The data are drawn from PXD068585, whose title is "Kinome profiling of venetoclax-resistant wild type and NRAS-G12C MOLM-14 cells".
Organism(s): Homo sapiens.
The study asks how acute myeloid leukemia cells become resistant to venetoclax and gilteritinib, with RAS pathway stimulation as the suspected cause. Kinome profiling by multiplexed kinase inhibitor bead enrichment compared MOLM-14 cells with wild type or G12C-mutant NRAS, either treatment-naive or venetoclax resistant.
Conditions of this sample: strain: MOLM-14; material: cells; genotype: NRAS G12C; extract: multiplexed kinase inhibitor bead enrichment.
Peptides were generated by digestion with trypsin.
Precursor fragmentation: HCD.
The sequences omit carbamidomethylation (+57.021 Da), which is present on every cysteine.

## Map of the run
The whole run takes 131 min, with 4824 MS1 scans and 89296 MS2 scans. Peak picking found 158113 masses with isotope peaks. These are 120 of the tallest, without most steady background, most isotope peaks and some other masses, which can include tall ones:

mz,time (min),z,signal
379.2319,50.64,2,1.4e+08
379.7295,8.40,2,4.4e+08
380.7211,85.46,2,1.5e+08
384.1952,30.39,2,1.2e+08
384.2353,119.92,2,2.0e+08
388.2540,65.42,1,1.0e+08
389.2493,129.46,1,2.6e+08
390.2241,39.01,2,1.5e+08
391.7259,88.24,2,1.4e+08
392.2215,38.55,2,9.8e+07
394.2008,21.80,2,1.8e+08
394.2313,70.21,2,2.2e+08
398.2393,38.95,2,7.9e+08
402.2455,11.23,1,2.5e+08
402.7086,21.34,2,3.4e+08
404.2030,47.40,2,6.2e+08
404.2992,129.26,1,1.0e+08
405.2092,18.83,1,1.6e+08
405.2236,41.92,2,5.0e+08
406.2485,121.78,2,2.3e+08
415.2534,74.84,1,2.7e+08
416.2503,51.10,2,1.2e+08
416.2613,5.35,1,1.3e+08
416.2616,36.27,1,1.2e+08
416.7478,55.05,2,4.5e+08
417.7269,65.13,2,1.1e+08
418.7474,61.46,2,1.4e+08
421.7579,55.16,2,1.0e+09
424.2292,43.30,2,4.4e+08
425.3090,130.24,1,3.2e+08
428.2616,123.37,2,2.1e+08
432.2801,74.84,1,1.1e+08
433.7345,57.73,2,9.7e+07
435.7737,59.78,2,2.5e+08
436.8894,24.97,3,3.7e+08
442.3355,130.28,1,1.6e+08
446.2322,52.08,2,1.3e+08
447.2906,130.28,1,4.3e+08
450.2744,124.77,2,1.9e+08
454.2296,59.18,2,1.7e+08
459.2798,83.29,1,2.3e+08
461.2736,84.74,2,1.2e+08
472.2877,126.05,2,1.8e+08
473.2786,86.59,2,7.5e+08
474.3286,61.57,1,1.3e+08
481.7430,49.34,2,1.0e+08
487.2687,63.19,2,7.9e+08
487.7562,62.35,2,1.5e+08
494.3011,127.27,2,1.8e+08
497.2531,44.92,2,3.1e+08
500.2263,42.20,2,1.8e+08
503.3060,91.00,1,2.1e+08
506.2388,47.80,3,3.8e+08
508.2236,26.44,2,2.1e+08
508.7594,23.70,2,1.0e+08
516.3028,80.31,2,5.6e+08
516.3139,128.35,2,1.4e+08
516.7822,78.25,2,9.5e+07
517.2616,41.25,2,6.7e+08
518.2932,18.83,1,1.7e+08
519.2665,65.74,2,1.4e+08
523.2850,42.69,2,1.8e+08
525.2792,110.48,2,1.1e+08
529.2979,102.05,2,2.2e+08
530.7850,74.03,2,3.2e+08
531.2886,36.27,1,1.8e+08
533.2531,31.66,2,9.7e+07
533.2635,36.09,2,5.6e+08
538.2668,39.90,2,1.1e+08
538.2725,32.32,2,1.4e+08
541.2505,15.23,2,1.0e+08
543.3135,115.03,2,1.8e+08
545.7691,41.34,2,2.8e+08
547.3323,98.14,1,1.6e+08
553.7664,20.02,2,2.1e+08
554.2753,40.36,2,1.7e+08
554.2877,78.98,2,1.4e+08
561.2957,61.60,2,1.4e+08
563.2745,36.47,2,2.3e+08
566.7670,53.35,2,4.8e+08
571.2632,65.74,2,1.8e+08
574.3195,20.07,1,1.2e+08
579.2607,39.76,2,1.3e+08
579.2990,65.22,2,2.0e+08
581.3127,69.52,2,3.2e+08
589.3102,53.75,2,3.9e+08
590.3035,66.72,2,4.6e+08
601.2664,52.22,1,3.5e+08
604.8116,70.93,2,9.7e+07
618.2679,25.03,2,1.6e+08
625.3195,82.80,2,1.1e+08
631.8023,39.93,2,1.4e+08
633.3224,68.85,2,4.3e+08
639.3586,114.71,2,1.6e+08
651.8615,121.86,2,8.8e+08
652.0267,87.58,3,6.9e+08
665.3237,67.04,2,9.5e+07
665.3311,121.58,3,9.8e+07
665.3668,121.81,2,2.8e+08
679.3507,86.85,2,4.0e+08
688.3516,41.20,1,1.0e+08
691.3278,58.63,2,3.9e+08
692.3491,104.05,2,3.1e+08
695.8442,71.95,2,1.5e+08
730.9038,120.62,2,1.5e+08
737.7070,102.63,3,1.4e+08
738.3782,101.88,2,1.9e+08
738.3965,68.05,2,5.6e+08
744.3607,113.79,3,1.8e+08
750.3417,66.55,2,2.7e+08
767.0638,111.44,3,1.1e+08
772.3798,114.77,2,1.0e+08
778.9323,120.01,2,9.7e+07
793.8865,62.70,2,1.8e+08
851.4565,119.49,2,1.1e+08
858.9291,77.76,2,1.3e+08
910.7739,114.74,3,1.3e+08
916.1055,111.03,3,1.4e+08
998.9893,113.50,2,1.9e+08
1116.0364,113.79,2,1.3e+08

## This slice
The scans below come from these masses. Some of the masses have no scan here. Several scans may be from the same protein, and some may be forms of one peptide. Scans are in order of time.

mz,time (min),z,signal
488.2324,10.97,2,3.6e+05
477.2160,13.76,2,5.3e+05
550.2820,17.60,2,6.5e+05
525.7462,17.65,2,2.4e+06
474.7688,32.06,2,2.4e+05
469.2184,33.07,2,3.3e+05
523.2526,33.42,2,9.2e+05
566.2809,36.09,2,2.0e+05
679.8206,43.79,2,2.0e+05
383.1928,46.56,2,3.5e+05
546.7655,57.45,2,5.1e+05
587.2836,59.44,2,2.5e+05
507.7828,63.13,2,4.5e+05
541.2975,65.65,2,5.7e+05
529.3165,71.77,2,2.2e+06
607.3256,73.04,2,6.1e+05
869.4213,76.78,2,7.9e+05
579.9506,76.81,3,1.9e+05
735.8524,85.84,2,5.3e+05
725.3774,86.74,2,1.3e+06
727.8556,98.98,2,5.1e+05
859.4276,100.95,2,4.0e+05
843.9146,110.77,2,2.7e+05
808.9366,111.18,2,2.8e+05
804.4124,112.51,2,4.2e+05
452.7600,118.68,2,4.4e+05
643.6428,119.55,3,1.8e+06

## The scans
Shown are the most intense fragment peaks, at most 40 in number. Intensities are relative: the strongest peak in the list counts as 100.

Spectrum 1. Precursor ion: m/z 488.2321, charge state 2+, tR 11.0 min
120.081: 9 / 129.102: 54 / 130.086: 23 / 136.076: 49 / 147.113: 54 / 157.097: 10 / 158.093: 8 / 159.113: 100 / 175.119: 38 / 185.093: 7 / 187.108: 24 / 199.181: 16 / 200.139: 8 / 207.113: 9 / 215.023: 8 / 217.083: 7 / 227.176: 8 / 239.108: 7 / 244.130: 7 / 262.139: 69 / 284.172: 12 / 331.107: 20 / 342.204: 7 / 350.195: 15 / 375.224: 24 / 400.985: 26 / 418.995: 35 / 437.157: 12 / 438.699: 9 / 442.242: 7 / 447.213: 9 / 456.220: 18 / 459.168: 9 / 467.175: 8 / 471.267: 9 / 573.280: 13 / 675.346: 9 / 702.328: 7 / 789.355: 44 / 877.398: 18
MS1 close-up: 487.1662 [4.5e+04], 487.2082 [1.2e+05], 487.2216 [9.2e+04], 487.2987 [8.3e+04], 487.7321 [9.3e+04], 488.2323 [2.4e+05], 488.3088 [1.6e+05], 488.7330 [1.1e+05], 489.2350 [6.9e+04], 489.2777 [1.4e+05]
Best candidate: SVSEMASHK (prob. 99%)
Source protein: 3',5'-cyclic-AMP phosphodiesterase 4A (PDE4A, P27815)
Assigned peaks:
y_1-H2O 129.10
y_1-NH3 130.09
y_1 147.11
a_2 159.11
b_2 187.11
y_2 284.17
y_4 442.24
y_5 573.28
y_6 702.33
y_7 789.36

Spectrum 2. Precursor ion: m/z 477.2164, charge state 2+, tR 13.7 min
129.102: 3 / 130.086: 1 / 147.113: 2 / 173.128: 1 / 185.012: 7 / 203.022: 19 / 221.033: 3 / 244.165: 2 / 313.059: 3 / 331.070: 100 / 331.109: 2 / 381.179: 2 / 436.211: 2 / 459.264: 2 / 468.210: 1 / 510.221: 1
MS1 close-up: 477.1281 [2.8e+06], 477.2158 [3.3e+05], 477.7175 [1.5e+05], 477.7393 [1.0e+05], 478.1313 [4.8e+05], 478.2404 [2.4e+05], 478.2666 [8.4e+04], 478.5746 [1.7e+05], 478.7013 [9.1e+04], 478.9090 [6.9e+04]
Best candidate: QDSLESM[Oxidation]K (prob. 90%)
Source protein: Desmoplakin (DSP, P15924)
Assigned peaks:
y_1-H2O 129.10
y_1-NH3 130.09
y_1 147.11
y_3 381.18
parent-H2O++ 468.21
y_4 510.22

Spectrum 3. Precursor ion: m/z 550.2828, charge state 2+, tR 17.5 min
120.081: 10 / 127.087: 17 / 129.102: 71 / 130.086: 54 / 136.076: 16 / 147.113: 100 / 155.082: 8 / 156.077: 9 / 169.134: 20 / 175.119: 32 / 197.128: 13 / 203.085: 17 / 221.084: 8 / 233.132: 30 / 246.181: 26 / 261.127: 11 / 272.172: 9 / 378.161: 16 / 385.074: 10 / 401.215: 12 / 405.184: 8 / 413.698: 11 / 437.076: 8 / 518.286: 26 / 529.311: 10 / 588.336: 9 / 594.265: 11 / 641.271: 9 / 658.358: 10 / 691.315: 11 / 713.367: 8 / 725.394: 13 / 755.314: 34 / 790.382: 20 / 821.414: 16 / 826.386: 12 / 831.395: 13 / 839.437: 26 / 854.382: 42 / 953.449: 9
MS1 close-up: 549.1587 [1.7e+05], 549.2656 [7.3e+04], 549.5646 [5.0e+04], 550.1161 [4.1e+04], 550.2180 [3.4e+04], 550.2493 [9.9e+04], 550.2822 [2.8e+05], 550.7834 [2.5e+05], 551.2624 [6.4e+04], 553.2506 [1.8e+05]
Best candidate: M[Oxidation]LNHENVVK (prob. 99%)
Source protein: Serine/threonine-protein kinase Chk1 (CHEK1, O14757)
Assigned peaks:
y_1-H2O 129.10
y_1-NH3 130.09
y_1 147.11
b_2-CH4SO 197.13
a_2 233.13
y_2 246.18
b_2 261.13
b_6++ 378.16
parent-CH4SO++ 518.29
y_5 588.34
b_5 641.27
b_6-CH4SO 691.32
y_6 725.39
b_6 755.31
b_7-CH4SO 790.38
a_7 826.39
y_7 839.44
b_7 854.38
b_8 953.45

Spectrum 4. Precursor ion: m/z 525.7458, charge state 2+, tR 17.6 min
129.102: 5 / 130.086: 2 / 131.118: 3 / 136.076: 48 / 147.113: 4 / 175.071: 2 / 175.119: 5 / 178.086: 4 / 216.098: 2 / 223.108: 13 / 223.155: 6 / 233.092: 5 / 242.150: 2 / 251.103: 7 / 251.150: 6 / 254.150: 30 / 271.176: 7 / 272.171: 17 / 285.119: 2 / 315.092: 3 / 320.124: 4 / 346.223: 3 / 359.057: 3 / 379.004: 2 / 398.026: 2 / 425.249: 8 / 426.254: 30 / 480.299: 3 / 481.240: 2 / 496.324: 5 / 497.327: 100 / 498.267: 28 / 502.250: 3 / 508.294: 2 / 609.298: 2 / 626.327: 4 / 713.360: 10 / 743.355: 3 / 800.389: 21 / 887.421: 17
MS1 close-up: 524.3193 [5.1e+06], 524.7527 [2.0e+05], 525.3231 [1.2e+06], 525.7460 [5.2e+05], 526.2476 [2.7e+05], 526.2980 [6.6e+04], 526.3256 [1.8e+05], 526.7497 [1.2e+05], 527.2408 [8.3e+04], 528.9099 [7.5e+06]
Best candidate: YSSSQPEPR (prob. 99%)
Source protein: Serine/threonine-protein kinase Chk1 (CHEK1, O14757)
Assigned peaks:
Y immonium 136.08
int(SS) 175.07
y_1 175.12
int(SQ) 216.10
a_2 223.11
b_2-H2O 233.09
b_2 251.10
y_2 272.17
b_3-H2O 320.12
y_4-NH3 481.24
y_4 498.27
y_5-NH3 609.30
y_5 626.33
y_6 713.36
y_7 800.39
y_8 887.42

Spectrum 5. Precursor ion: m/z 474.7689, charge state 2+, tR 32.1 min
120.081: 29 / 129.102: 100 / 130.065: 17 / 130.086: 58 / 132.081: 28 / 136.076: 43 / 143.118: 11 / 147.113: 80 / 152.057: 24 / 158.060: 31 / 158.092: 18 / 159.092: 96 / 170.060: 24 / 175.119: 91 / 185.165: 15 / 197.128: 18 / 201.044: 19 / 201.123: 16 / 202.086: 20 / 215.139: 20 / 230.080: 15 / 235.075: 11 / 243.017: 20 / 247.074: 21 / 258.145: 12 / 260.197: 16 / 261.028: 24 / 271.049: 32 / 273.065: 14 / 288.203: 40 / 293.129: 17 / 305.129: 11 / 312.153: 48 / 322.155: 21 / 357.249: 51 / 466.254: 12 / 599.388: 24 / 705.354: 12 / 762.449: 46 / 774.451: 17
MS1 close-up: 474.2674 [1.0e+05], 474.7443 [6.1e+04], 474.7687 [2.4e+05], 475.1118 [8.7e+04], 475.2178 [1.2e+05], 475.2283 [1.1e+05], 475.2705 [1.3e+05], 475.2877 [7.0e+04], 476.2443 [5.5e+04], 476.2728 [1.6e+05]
Best candidate: WYNKPLK (prob. 98%)
Source protein: Serine/threonine-protein kinase Chk1 (CHEK1, O14757)
Assigned peaks:
y_1-H2O 129.10
y_1-NH3 130.09
Y immonium 136.08
y_1 147.11
W immonium 159.09
y_2 260.20
a_2 322.16
y_3 357.25
parent-NH3++ 466.25
y_5 599.39
y_6 762.45

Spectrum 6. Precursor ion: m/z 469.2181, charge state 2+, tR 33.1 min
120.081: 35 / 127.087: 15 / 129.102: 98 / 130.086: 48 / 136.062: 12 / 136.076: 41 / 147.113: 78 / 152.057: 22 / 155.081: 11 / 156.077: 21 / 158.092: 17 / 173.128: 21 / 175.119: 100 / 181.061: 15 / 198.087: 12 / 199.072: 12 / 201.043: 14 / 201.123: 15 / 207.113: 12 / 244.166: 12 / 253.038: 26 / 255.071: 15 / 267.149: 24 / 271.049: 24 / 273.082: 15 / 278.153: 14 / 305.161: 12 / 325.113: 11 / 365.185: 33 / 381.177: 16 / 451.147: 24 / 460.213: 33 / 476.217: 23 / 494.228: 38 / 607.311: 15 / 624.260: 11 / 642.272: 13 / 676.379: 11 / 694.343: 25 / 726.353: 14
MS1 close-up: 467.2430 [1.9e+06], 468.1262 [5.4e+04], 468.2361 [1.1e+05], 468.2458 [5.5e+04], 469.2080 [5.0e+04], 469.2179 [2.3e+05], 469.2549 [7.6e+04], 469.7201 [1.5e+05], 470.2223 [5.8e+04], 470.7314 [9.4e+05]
Relative to scan 2, this peptide measures about 16.00 Da lighter. Shared peaks include scan 2's y_1. Moved by the same mass: scan 2's y_3 to 365.19, y_4 to 494.23.
Best candidate: QDSLESMK (prob. 99%)
Source protein: Desmoplakin (DSP, P15924)
Assigned peaks:
y_1-H2O 129.10
y_1-NH3 130.09
y_1 147.11
y_2 278.15
y_3 365.19
parent-H2O++ 460.21
y_4-H2O 476.22
y_4 494.23
y_5 607.31
b_6-H2O 642.27
y_6 694.34

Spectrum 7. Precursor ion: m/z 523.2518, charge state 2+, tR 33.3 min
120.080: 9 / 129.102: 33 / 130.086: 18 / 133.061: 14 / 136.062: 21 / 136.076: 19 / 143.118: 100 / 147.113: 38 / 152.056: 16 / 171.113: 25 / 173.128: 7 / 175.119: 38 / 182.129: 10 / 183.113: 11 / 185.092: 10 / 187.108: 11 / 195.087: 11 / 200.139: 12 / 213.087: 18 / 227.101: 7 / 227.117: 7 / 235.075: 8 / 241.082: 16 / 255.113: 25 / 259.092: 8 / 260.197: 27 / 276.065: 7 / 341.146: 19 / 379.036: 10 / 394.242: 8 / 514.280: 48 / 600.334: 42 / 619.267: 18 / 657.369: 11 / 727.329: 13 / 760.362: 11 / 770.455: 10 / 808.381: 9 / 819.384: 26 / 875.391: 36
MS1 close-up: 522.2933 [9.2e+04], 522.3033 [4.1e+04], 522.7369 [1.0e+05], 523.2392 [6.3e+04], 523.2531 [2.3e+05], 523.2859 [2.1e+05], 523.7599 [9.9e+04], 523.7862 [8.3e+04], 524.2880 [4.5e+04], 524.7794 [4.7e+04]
Best candidate: AVDCPENIK (prob. 99%)
Source protein: Serine/threonine-protein kinase Chk1 (CHEK1, O14757)
Assigned peaks:
y_1-H2O 129.10
y_1-NH3 130.09
a_2 143.12
y_1 147.11
b_2 171.11
y_2 260.20
int(PEN) 341.15
y_5 600.33
y_6 760.36
y_7 875.39

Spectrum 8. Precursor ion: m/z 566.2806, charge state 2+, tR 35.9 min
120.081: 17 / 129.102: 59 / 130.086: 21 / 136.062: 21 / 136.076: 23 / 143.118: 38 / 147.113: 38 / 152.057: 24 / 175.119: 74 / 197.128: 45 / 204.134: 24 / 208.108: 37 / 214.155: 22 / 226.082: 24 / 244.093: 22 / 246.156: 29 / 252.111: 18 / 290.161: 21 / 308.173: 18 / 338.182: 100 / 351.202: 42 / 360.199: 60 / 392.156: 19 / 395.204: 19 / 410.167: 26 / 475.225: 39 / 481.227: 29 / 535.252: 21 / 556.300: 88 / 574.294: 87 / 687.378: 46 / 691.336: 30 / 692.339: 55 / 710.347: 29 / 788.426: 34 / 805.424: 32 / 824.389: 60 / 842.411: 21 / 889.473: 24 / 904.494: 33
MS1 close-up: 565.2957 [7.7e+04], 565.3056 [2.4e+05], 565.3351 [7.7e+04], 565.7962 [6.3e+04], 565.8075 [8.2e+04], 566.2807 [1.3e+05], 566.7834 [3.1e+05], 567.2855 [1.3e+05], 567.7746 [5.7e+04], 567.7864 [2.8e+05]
Best candidate: GIHNSIGDYR (prob. 99%)
Source protein: Desmoplakin (DSP, P15924)
Assigned peaks:
Y immonium 136.08
a_2 143.12
y_1 175.12
b_3-H2O 290.16
b_3 308.17
y_2 338.18
y_8++ 481.23
y_6-H2O 692.34
y_6 710.35
y_7 824.39

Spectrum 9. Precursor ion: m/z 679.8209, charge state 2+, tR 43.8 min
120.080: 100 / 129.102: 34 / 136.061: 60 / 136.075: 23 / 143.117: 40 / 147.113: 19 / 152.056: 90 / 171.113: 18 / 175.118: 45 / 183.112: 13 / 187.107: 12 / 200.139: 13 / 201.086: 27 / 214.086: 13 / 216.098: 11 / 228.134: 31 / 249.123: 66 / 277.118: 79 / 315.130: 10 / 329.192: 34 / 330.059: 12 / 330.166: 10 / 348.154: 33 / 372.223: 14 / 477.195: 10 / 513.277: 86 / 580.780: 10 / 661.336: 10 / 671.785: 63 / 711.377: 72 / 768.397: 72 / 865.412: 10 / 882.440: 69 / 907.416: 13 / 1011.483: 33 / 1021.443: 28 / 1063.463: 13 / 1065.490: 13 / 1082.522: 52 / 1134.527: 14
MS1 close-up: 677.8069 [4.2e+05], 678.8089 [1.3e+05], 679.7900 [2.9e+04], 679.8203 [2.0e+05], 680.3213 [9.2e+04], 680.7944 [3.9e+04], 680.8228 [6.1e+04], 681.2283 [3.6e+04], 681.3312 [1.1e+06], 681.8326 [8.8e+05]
Best candidate: FEAENGPTPSPGR (prob. 99%)
Source protein: 3',5'-cyclic-AMP phosphodiesterase 4A (PDE4A, P27815)
Assigned peaks:
F immonium 120.08
y_1 175.12
int(EA) 201.09
a_2 249.12
b_2 277.12
int(AEN) 315.13
y_3 329.19
b_3 348.15
b_4 477.20
y_5 513.28
y_7 711.38
y_8 768.40
y_9-NH3 865.41
y_9 882.44
y_10 1011.48
y_11-NH3 1065.49
y_11 1082.52

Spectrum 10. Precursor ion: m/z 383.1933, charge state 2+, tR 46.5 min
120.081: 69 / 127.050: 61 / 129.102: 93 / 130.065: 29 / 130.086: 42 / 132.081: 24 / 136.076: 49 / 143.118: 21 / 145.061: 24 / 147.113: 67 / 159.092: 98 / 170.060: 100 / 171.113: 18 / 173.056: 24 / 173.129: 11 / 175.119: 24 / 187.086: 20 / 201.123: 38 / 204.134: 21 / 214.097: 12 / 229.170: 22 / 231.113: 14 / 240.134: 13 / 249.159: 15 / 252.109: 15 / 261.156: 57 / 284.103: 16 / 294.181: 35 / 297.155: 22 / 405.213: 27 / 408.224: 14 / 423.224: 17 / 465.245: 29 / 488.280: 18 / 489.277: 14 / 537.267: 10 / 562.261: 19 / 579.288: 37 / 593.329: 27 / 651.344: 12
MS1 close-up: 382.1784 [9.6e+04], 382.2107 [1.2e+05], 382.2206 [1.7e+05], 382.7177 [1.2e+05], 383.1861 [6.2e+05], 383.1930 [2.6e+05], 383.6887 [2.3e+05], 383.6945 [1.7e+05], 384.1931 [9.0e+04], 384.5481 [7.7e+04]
Best candidate: GDGLEFK (prob. 95%)
Source protein: Serine/threonine-protein kinase Chk1 (CHEK1, O14757)
Assigned peaks:
F immonium 120.08
y_1-H2O 129.10
y_1-NH3 130.09
a_2 145.06
y_1 147.11
b_2 173.06
y_2 294.18
y_3-H2O 405.21
y_3 423.22
y_5 593.33
Looks chimeric with: WNGFGGK [z=2] - y_2 204.13, y_3 261.16, y_4 408.22, y_5 465.25, y_6 579.29

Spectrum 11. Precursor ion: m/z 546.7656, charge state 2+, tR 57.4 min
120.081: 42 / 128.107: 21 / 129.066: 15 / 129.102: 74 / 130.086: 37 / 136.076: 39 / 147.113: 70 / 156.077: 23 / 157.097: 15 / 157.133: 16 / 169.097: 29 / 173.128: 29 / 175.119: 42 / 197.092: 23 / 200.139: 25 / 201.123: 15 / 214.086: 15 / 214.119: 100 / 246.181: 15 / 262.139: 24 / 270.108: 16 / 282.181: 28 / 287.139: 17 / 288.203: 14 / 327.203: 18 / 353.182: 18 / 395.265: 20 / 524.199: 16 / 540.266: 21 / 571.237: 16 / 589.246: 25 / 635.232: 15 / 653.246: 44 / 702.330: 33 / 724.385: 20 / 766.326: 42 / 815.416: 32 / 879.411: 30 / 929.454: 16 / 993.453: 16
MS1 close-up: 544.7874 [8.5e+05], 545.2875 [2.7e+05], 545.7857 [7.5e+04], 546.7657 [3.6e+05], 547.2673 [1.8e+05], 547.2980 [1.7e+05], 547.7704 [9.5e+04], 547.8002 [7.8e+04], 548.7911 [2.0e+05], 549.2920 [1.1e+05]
Best candidate: VNLLEM[Oxidation]DDK (prob. 99%)
Source protein: Serine/threonine-protein kinase Chk1 (CHEK1, O14757)
Assigned peaks:
y_1-H2O 129.10
y_1-NH3 130.09
y_1 147.11
b_2-NH3 197.09
b_2 214.12
y_2 262.14
b_3 327.20
y_4 524.20
y_5-CH4SO 589.25
y_5-H2O 635.23
y_5 653.25
y_6-CH4SO 702.33
y_6 766.33
y_7-CH4SO 815.42
y_7 879.41
y_8-CH4SO 929.45
y_8 993.45

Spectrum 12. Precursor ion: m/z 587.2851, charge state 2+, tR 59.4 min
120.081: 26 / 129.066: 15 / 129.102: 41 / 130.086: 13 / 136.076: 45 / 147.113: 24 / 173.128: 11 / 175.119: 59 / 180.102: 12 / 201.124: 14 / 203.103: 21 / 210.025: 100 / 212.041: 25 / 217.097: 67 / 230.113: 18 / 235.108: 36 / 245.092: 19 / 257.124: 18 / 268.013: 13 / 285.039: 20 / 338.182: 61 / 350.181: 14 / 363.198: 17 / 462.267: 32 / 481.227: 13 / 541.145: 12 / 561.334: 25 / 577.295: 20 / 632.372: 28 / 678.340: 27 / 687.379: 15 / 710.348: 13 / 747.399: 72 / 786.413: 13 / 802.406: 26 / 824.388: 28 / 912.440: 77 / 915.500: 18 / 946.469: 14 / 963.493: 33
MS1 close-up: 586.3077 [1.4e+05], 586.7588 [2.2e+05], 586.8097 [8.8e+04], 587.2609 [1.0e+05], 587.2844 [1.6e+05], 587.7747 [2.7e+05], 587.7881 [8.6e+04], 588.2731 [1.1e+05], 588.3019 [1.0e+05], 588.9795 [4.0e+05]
Compared with scan 8, this peptide measures about 42.01 Da heavier. Shared peaks include that scan's y_1, y_2, y_6, y_7 and y_8++. Moved by the same mass: scan 8's b_3 to 350.18.
Best candidate: [Acetyl]-GIHNSIGDYR (prob. 60%)
Source protein: Desmoplakin (DSP, P15924), if the peptide is right
Assigned peaks:
Y immonium 136.08
y_1 175.12
y_2 338.18
b_3 350.18
y_8++ 481.23
y_6 710.35
y_7 824.39

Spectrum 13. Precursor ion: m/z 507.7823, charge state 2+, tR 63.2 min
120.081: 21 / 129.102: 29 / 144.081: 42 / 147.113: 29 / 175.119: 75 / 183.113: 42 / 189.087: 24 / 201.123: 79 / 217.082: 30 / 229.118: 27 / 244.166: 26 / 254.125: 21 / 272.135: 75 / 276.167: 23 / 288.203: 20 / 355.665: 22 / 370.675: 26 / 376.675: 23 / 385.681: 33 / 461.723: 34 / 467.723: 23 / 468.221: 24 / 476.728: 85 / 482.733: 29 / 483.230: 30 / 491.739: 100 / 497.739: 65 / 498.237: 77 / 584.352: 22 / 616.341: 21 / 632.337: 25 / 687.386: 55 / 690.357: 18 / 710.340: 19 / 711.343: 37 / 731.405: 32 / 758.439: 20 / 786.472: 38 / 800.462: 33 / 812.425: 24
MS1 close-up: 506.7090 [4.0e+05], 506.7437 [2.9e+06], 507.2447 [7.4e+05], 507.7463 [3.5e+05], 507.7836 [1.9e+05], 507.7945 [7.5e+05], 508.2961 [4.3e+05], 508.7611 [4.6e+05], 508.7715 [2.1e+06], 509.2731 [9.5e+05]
Best candidate: QQLEVELR (prob. 45%)
Source protein: Desmoplakin (DSP, P15924), if the peptide is right
Assigned peaks:
y_1 175.12
y_2 288.20
b_6-NH3 710.34
y_6 758.44

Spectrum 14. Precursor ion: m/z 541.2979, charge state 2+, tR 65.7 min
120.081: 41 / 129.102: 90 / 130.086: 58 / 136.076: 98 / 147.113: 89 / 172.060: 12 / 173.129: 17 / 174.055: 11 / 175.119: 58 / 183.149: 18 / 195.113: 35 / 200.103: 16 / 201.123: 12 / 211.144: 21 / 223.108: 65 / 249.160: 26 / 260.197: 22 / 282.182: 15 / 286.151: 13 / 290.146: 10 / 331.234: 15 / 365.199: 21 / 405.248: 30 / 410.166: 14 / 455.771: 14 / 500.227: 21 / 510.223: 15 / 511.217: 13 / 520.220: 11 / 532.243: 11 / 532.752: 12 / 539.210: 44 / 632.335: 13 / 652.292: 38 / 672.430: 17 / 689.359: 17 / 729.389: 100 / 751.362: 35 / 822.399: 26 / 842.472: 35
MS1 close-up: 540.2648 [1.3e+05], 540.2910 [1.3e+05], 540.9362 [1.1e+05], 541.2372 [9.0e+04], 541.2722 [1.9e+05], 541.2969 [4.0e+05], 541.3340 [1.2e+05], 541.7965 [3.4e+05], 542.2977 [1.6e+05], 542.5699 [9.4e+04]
Best candidate: [Acetyl]-ETHEIVALK (prob. 90%)
Source protein: Cyclin-dependent kinase 5 (CDK5, Q00535) (or a close relative)
Assigned peaks:
y_1-H2O 129.10
y_1-NH3 130.09
y_1 147.11
b_1 172.06
y_2 260.20
y_3 331.23
y_7++ 405.25
b_3 410.17
y_8++ 455.77
a_4 511.22
b_4 539.21
b_5 652.29
y_6 672.43
b_6 751.36
b_7 822.40

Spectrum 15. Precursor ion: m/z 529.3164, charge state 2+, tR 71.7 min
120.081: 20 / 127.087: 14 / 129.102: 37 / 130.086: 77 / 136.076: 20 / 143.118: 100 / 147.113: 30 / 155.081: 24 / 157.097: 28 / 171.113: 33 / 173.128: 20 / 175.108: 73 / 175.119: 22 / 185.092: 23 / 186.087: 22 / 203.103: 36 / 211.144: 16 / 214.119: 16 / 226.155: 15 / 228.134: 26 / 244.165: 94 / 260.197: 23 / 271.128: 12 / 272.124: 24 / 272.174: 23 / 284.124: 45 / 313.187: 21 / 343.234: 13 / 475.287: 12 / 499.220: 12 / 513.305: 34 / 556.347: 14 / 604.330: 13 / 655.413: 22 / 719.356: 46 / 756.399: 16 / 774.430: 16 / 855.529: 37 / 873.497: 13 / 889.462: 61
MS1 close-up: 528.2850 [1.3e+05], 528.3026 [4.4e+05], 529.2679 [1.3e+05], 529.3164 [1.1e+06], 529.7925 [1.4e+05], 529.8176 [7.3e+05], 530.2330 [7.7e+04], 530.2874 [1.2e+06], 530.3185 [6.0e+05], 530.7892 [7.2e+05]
Best candidate: TTSLVNVVPK (prob. 99%)
Source protein: Cyclin-dependent kinase 5 (CDK5, Q00535)
Assigned peaks:
y_1-H2O 129.10
y_1-NH3 130.09
y_1 147.11
a_2 175.11
b_2-H2O 185.09
b_2 203.10
y_2-H2O 226.16
y_2 244.17
b_3-H2O 272.12
int(VNV) 313.19
y_3 343.23
y_5 556.35
y_6 655.41
y_8 855.53

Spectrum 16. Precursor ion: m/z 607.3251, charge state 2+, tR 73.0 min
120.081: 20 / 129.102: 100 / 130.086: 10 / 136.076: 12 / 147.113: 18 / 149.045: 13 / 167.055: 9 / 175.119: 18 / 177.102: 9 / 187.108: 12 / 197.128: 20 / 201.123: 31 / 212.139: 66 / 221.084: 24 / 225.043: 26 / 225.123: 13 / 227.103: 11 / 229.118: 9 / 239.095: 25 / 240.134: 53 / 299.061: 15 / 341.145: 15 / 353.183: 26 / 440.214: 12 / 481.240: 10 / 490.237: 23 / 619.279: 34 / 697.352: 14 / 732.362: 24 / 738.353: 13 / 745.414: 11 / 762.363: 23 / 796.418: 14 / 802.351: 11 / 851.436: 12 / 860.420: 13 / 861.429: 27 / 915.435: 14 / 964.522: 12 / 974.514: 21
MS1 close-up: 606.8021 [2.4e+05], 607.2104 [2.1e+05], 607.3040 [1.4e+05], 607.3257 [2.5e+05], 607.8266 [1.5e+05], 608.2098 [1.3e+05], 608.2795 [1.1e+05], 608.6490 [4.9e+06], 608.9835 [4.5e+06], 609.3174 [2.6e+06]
Best candidate: KGLIDYETFK (prob. 70%)
Source protein: Desmoplakin (DSP, P15924), if the peptide is right
Assigned peaks:
F immonium 120.08
y_1-H2O 129.10
y_1-NH3 130.09
Y immonium 136.08
y_1 147.11
y_6 802.35
y_7 915.44

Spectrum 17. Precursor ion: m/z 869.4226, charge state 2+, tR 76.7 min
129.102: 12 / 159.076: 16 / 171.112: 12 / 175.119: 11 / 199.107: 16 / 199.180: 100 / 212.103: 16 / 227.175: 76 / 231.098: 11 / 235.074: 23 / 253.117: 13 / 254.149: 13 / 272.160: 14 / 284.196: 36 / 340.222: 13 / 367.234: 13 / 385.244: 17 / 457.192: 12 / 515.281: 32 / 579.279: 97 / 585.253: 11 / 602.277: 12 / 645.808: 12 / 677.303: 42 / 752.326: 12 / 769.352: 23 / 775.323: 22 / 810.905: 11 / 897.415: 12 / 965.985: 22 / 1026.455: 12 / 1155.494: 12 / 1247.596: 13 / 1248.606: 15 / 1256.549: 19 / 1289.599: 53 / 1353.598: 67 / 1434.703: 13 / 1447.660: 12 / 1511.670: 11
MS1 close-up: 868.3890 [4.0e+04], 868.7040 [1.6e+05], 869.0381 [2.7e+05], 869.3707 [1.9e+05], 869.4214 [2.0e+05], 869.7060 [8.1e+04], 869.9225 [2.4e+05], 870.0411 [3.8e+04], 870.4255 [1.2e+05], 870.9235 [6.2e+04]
Best candidate: LLGTPTEEQW[Trp->Kynurenin]PSM[Oxidation]TK (prob. 90%)
Source protein: Cyclin-dependent kinase 5 (CDK5, Q00535)
Assigned peaks:
y_1-H2O 129.10
int(GT) 159.08
int(LG) 171.11
int(TP) 199.11
a_2 199.18
b_2 227.18
int(TE) 231.10
int(SM[Oxidation]) 235.07
int(LGT-H2O) 254.15
int(LGT) 272.16
b_3 284.20
b_4-H2O 367.23
b_4 385.24
int(PTEE) 457.19
y_5-CH4SO 515.28
y_5 579.28
int(PTEEQ) 585.25
y_11++ 677.30
y_6-NH3 752.33
y_6 769.35
int(PTEEQW[Trp->Kynurenin]) 775.32
y_7 897.42
y_8 1026.46
y_9 1155.49
y_10 1256.55
y_11-CH4SO 1289.60
y_11 1353.60
y_13-CH4SO 1447.66
y_13 1511.67

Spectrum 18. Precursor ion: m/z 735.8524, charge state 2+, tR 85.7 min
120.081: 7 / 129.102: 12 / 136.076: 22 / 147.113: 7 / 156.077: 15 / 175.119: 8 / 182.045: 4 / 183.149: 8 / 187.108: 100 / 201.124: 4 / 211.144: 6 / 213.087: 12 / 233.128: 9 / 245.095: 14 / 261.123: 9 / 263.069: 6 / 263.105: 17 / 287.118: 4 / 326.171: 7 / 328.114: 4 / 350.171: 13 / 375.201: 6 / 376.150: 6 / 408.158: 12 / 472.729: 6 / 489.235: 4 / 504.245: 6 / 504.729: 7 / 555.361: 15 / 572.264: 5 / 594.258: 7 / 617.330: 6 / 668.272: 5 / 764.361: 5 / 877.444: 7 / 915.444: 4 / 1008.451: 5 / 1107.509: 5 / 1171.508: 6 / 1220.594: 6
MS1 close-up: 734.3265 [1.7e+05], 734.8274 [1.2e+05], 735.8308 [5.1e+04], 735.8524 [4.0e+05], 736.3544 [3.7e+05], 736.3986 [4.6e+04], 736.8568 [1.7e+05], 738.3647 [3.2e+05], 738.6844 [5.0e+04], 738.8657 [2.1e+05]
Best candidate: LPDYKPYPM[Oxidation]YPA (prob. 98%)
Source protein: Cyclin-dependent kinase 5 (CDK5, Q00535)
Assigned peaks:
Y immonium 136.08
a_2 183.15
y_2 187.11
b_2 211.14
int(PD) 213.09
int(PY-CO) 233.13
int(PM[Oxidation]) 245.10
int(PY) 261.12
b_3 326.17
y_3 350.17
int(PDY) 376.15
int(YPM[Oxidation]) 408.16
b_4 489.24
int(PDYK) 504.25
y_5 594.26
b_5 617.33
int(PYPM[Oxidation]Y) 668.27
int(PDYKPY) 764.36
b_7 877.44
b_10-CH4SO 1220.59

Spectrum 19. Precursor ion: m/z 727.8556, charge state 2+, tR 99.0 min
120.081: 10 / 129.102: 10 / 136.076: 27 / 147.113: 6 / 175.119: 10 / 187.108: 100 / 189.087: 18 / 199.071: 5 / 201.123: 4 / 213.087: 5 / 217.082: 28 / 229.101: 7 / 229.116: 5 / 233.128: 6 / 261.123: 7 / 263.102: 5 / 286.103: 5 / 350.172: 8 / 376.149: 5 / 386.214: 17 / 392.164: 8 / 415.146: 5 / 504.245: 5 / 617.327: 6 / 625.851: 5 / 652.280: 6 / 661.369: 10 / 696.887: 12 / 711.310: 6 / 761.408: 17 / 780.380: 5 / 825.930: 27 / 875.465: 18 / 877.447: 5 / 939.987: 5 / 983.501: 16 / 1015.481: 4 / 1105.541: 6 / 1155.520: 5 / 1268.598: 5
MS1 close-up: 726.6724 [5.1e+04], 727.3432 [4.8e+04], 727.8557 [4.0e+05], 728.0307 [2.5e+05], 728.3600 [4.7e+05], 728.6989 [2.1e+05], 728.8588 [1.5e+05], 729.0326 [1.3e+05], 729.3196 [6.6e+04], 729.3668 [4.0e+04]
Relative to scan 18, this peptide measures about 15.99 Da lighter. Recurring here: scan 18's b_5, b_7, y_2 and y_3.
Best candidate: LPDYKPYPMYPA (prob. 70%)
Source protein: Cyclin-dependent kinase 5 (CDK5, Q00535), if the peptide is right
Assigned peaks:
Y immonium 136.08
y_2 187.11
y_3 350.17
int(PDY) 376.15
int(YPM) 392.16
int(PDYK) 504.25
b_5 617.33
int(PYPMY) 652.28
b_7 877.45
b_9 1105.54
b_10 1268.60

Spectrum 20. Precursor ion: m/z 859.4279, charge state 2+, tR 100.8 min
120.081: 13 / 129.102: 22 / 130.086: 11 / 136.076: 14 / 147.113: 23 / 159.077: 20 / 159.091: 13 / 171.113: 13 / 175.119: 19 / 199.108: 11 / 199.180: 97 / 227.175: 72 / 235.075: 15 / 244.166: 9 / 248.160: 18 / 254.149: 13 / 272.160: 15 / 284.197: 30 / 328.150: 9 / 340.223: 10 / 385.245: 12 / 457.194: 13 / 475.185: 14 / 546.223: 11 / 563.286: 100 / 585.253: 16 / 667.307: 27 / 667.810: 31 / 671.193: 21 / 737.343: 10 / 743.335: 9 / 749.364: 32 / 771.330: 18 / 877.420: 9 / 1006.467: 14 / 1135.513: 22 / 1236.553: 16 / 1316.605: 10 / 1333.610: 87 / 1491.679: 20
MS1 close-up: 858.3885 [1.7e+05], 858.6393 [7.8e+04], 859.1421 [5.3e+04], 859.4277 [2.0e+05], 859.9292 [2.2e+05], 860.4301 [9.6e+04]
Compared with scan 17, this peptide measures about 19.99 Da lighter. Recurring here: that scan's b_2, b_3 and b_4. Moved by the same mass: scan 17's y_6 to 749.36, y_7 to 877.42, y_8 to 1006.47, y_9 to 1135.51, y_10 to 1236.55.
Best candidate: LLGTPTEEQWPSMTK (prob. 99%)
Source protein: Cyclin-dependent kinase 5 (CDK5, Q00535)
Assigned peaks:
y_1-H2O 129.10
y_1-NH3 130.09
y_1 147.11
int(GT) 159.08
W immonium 159.09
int(LG) 171.11
int(TP) 199.11
a_2 199.18
b_2 227.18
y_2 248.16
int(LGT-H2O) 254.15
int(LGT) 272.16
b_3 284.20
int(PTE) 328.15
b_4 385.25
int(PTEE) 457.19
y_5 563.29
int(PTEEQ) 585.25
y_11++ 667.31
y_11++ isotope 667.81
y_13-H2O++ 737.34
y_6 749.36
int(PTEEQW) 771.33
y_7 877.42
y_8 1006.47
y_9 1135.51
y_10 1236.55
y_11 1333.61
y_13 1491.68

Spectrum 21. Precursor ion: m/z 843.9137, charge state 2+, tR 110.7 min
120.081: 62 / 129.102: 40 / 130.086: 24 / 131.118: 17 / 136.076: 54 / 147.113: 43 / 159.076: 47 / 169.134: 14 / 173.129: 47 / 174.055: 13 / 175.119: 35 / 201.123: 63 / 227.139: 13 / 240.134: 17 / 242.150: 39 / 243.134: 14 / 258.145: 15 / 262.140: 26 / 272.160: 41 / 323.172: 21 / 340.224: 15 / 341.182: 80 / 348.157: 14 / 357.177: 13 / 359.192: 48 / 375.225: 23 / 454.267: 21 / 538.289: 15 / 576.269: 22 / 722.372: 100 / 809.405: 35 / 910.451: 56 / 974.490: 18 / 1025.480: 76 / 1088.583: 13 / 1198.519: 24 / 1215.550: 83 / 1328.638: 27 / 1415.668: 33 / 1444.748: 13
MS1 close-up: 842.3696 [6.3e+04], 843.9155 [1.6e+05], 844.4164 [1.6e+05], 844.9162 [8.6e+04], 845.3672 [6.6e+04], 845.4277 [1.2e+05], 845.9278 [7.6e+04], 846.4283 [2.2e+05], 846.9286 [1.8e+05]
Best candidate: TGLSLW[Trp->Kynurenin]DTSPSYIDK (prob. 90%)
Source protein: Serine/threonine-protein kinase Chk1 (CHEK1, O14757)
Assigned peaks:
y_1-H2O 129.10
y_1-NH3 130.09
Y immonium 136.08
y_1 147.11
b_2 159.08
int(LS-CO) 173.13
int(LS) 201.12
int(GLS-H2O) 240.13
int(GLS) 258.15
y_2 262.14
b_3 272.16
b_4-H2O 341.18
int(PSY) 348.16
b_4 359.19
y_3 375.23
b_5-H2O 454.27
y_4 538.29
int(PSYID) 576.27
y_6 722.37
y_7 809.41
y_8 910.45
y_9 1025.48
y_10-NH3 1198.52
y_10 1215.55
y_11 1328.64
y_12 1415.67

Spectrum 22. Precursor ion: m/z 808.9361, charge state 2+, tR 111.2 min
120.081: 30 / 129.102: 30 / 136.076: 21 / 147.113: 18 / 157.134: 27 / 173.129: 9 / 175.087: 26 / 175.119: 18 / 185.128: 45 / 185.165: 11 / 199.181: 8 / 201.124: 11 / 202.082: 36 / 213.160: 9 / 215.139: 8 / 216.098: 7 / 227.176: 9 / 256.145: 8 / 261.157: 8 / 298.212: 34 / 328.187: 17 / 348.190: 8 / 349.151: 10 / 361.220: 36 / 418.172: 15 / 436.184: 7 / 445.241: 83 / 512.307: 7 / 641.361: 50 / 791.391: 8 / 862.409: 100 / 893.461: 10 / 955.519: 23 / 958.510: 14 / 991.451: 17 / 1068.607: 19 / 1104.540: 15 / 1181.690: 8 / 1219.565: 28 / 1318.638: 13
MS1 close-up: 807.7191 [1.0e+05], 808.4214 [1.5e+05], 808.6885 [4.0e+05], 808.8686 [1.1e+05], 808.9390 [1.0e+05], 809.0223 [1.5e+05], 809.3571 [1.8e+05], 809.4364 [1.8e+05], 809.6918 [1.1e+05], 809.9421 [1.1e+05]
Best candidate: SNFSLLTNVPVPSNK (prob. 99%)
Source protein: 3',5'-cyclic-AMP phosphodiesterase 4A (PDE4A, P27815)
Assigned peaks:
F immonium 120.08
y_1-H2O 129.10
y_1 147.11
b_2 202.08
y_2 261.16
y_3 348.19
b_3 349.15
b_4-H2O 418.17
b_4 436.18
y_4 445.24
y_6 641.36
y_9 955.52
y_10 1068.61
y_11 1181.69

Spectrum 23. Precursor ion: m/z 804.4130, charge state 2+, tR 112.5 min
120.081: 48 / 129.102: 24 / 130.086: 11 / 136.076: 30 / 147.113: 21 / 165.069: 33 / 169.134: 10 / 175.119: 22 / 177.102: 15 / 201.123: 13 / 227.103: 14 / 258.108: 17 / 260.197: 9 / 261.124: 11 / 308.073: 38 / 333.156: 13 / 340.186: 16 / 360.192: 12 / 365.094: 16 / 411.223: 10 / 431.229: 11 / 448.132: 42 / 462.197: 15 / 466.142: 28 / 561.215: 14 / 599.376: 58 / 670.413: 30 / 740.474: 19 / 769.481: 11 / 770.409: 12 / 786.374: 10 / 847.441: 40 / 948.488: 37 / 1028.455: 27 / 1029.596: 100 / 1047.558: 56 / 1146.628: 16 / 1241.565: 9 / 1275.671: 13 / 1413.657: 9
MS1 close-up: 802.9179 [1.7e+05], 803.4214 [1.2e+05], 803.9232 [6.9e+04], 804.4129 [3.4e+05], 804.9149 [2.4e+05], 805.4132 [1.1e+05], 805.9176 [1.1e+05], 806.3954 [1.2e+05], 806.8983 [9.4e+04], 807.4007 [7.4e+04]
Best candidate: M[Oxidation]CGTLPYVAPELLK (prob. 99%)
Source protein: Serine/threonine-protein kinase Chk1 (CHEK1, O14757)
Assigned peaks:
y_1-H2O 129.10
y_1-NH3 130.09
Y immonium 136.08
y_1 147.11
int(PE) 227.10
y_2 260.20
int(PY) 261.12
b_2 308.07
int(PEL) 340.19
int(PYV) 360.19
b_3 365.09
int(APEL) 411.22
int(PYVA) 431.23
b_4-H2O 448.13
b_4 466.14
b_5-H2O 561.22
y_5 599.38
y_6 670.41
y_7 769.48
y_9 1029.60

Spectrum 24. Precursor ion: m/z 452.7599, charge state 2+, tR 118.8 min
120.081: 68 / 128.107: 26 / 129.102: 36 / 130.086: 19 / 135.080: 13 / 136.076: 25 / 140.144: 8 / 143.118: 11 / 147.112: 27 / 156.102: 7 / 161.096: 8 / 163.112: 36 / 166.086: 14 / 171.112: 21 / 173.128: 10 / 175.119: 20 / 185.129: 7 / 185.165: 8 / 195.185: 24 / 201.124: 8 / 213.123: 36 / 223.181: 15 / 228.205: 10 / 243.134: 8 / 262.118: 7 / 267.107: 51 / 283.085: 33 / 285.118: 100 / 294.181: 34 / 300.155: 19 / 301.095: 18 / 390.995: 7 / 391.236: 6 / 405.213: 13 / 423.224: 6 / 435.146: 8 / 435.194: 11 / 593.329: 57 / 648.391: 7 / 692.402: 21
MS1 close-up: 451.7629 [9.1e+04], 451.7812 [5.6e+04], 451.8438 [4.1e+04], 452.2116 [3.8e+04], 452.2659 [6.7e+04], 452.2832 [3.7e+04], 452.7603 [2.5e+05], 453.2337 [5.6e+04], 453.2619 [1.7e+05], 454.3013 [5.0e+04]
Best candidate: [Acetyl]-GLVGIEFK (prob. 85%)
Source protein: Desmoplakin (DSP, P15924)
Assigned peaks:
F immonium 120.08
y_1-H2O 129.10
y_1-NH3 130.09
y_1 147.11
a_2 185.13
b_2 213.12
y_2 294.18
int(GIE) 300.16
y_3-H2O 405.21
y_3 423.22
y_5 593.33
y_6 692.40

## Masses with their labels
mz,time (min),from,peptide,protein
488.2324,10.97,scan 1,SVSEMASHK,PDE4A
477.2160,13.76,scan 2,QDSLESM[Oxidation]K,DSP
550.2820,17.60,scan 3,M[Oxidation]LNHENVVK,CHEK1
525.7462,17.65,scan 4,YSSSQPEPR,CHEK1
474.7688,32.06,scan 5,WYNKPLK,CHEK1
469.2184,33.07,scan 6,QDSLESMK,DSP
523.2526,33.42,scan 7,AVDCPENIK,CHEK1
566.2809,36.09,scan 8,GIHNSIGDYR,DSP
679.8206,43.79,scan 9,FEAENGPTPSPGR,PDE4A
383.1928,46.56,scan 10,GDGLEFK,CHEK1
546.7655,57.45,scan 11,VNLLEM[Oxidation]DDK,CHEK1
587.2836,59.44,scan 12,[Acetyl]-GIHNSIGDYR (uncertain),"DSP, if the peptide is right"
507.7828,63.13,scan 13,QQLEVELR (only a guess),"DSP, if the peptide is right"
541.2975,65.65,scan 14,[Acetyl]-ETHEIVALK,CDK5 (or a close relative)
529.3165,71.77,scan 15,TTSLVNVVPK,CDK5
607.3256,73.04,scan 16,KGLIDYETFK (uncertain),"DSP, if the peptide is right"
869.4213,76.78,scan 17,LLGTPTEEQW[Trp->Kynurenin]PSM[Oxidation]TK,CDK5
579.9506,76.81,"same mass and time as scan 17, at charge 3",LLGTPTEEQW[Trp->Kynurenin]PSM[Oxidation]TK,CDK5
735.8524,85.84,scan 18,LPDYKPYPM[Oxidation]YPA,CDK5
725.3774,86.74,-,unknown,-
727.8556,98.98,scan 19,LPDYKPYPMYPA (uncertain),"CDK5, if the peptide is right"
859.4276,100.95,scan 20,LLGTPTEEQWPSMTK,CDK5
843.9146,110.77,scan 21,TGLSLW[Trp->Kynurenin]DTSPSYIDK,CHEK1
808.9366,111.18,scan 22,SNFSLLTNVPVPSNK,PDE4A
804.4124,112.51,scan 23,M[Oxidation]CGTLPYVAPELLK,CHEK1
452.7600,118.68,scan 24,[Acetyl]-GLVGIEFK,DSP
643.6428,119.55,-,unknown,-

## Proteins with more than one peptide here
- Scans 1, 9 and 22: 3 peptides of 3',5'-cyclic-AMP phosphodiesterase 4A (PDE4A, P27815). These scans cover residues 108-120, 193-207 and 253-261 of its 886 residues.
- Scans 2, 6, 8 and 24: 3 peptides of Desmoplakin (DSP, P15924). These scans cover residues 223-232, 909-916 and 2319-2326 of its 2871 residues. Scans 12, 13 and 16 may belong here too.
- Scans 3, 4, 5, 7, 10, 11, 21 and 23: 8 peptides of Serine/threonine-protein kinase Chk1 (CHEK1, O14757). These scans cover residues 45-53, 61-69, 167-180, 264-270, 314-337, 428-436 and 446-452 of its 476 residues.
- Scans 14, 15, 17, 18 and 20: 4 peptides of Cyclin-dependent kinase 5 (CDK5, Q00535). These scans cover residues 25-33 and 218-254 of its 292 residues. 1 of the peptides could also come from a close relative. Scan 19 may belong here too.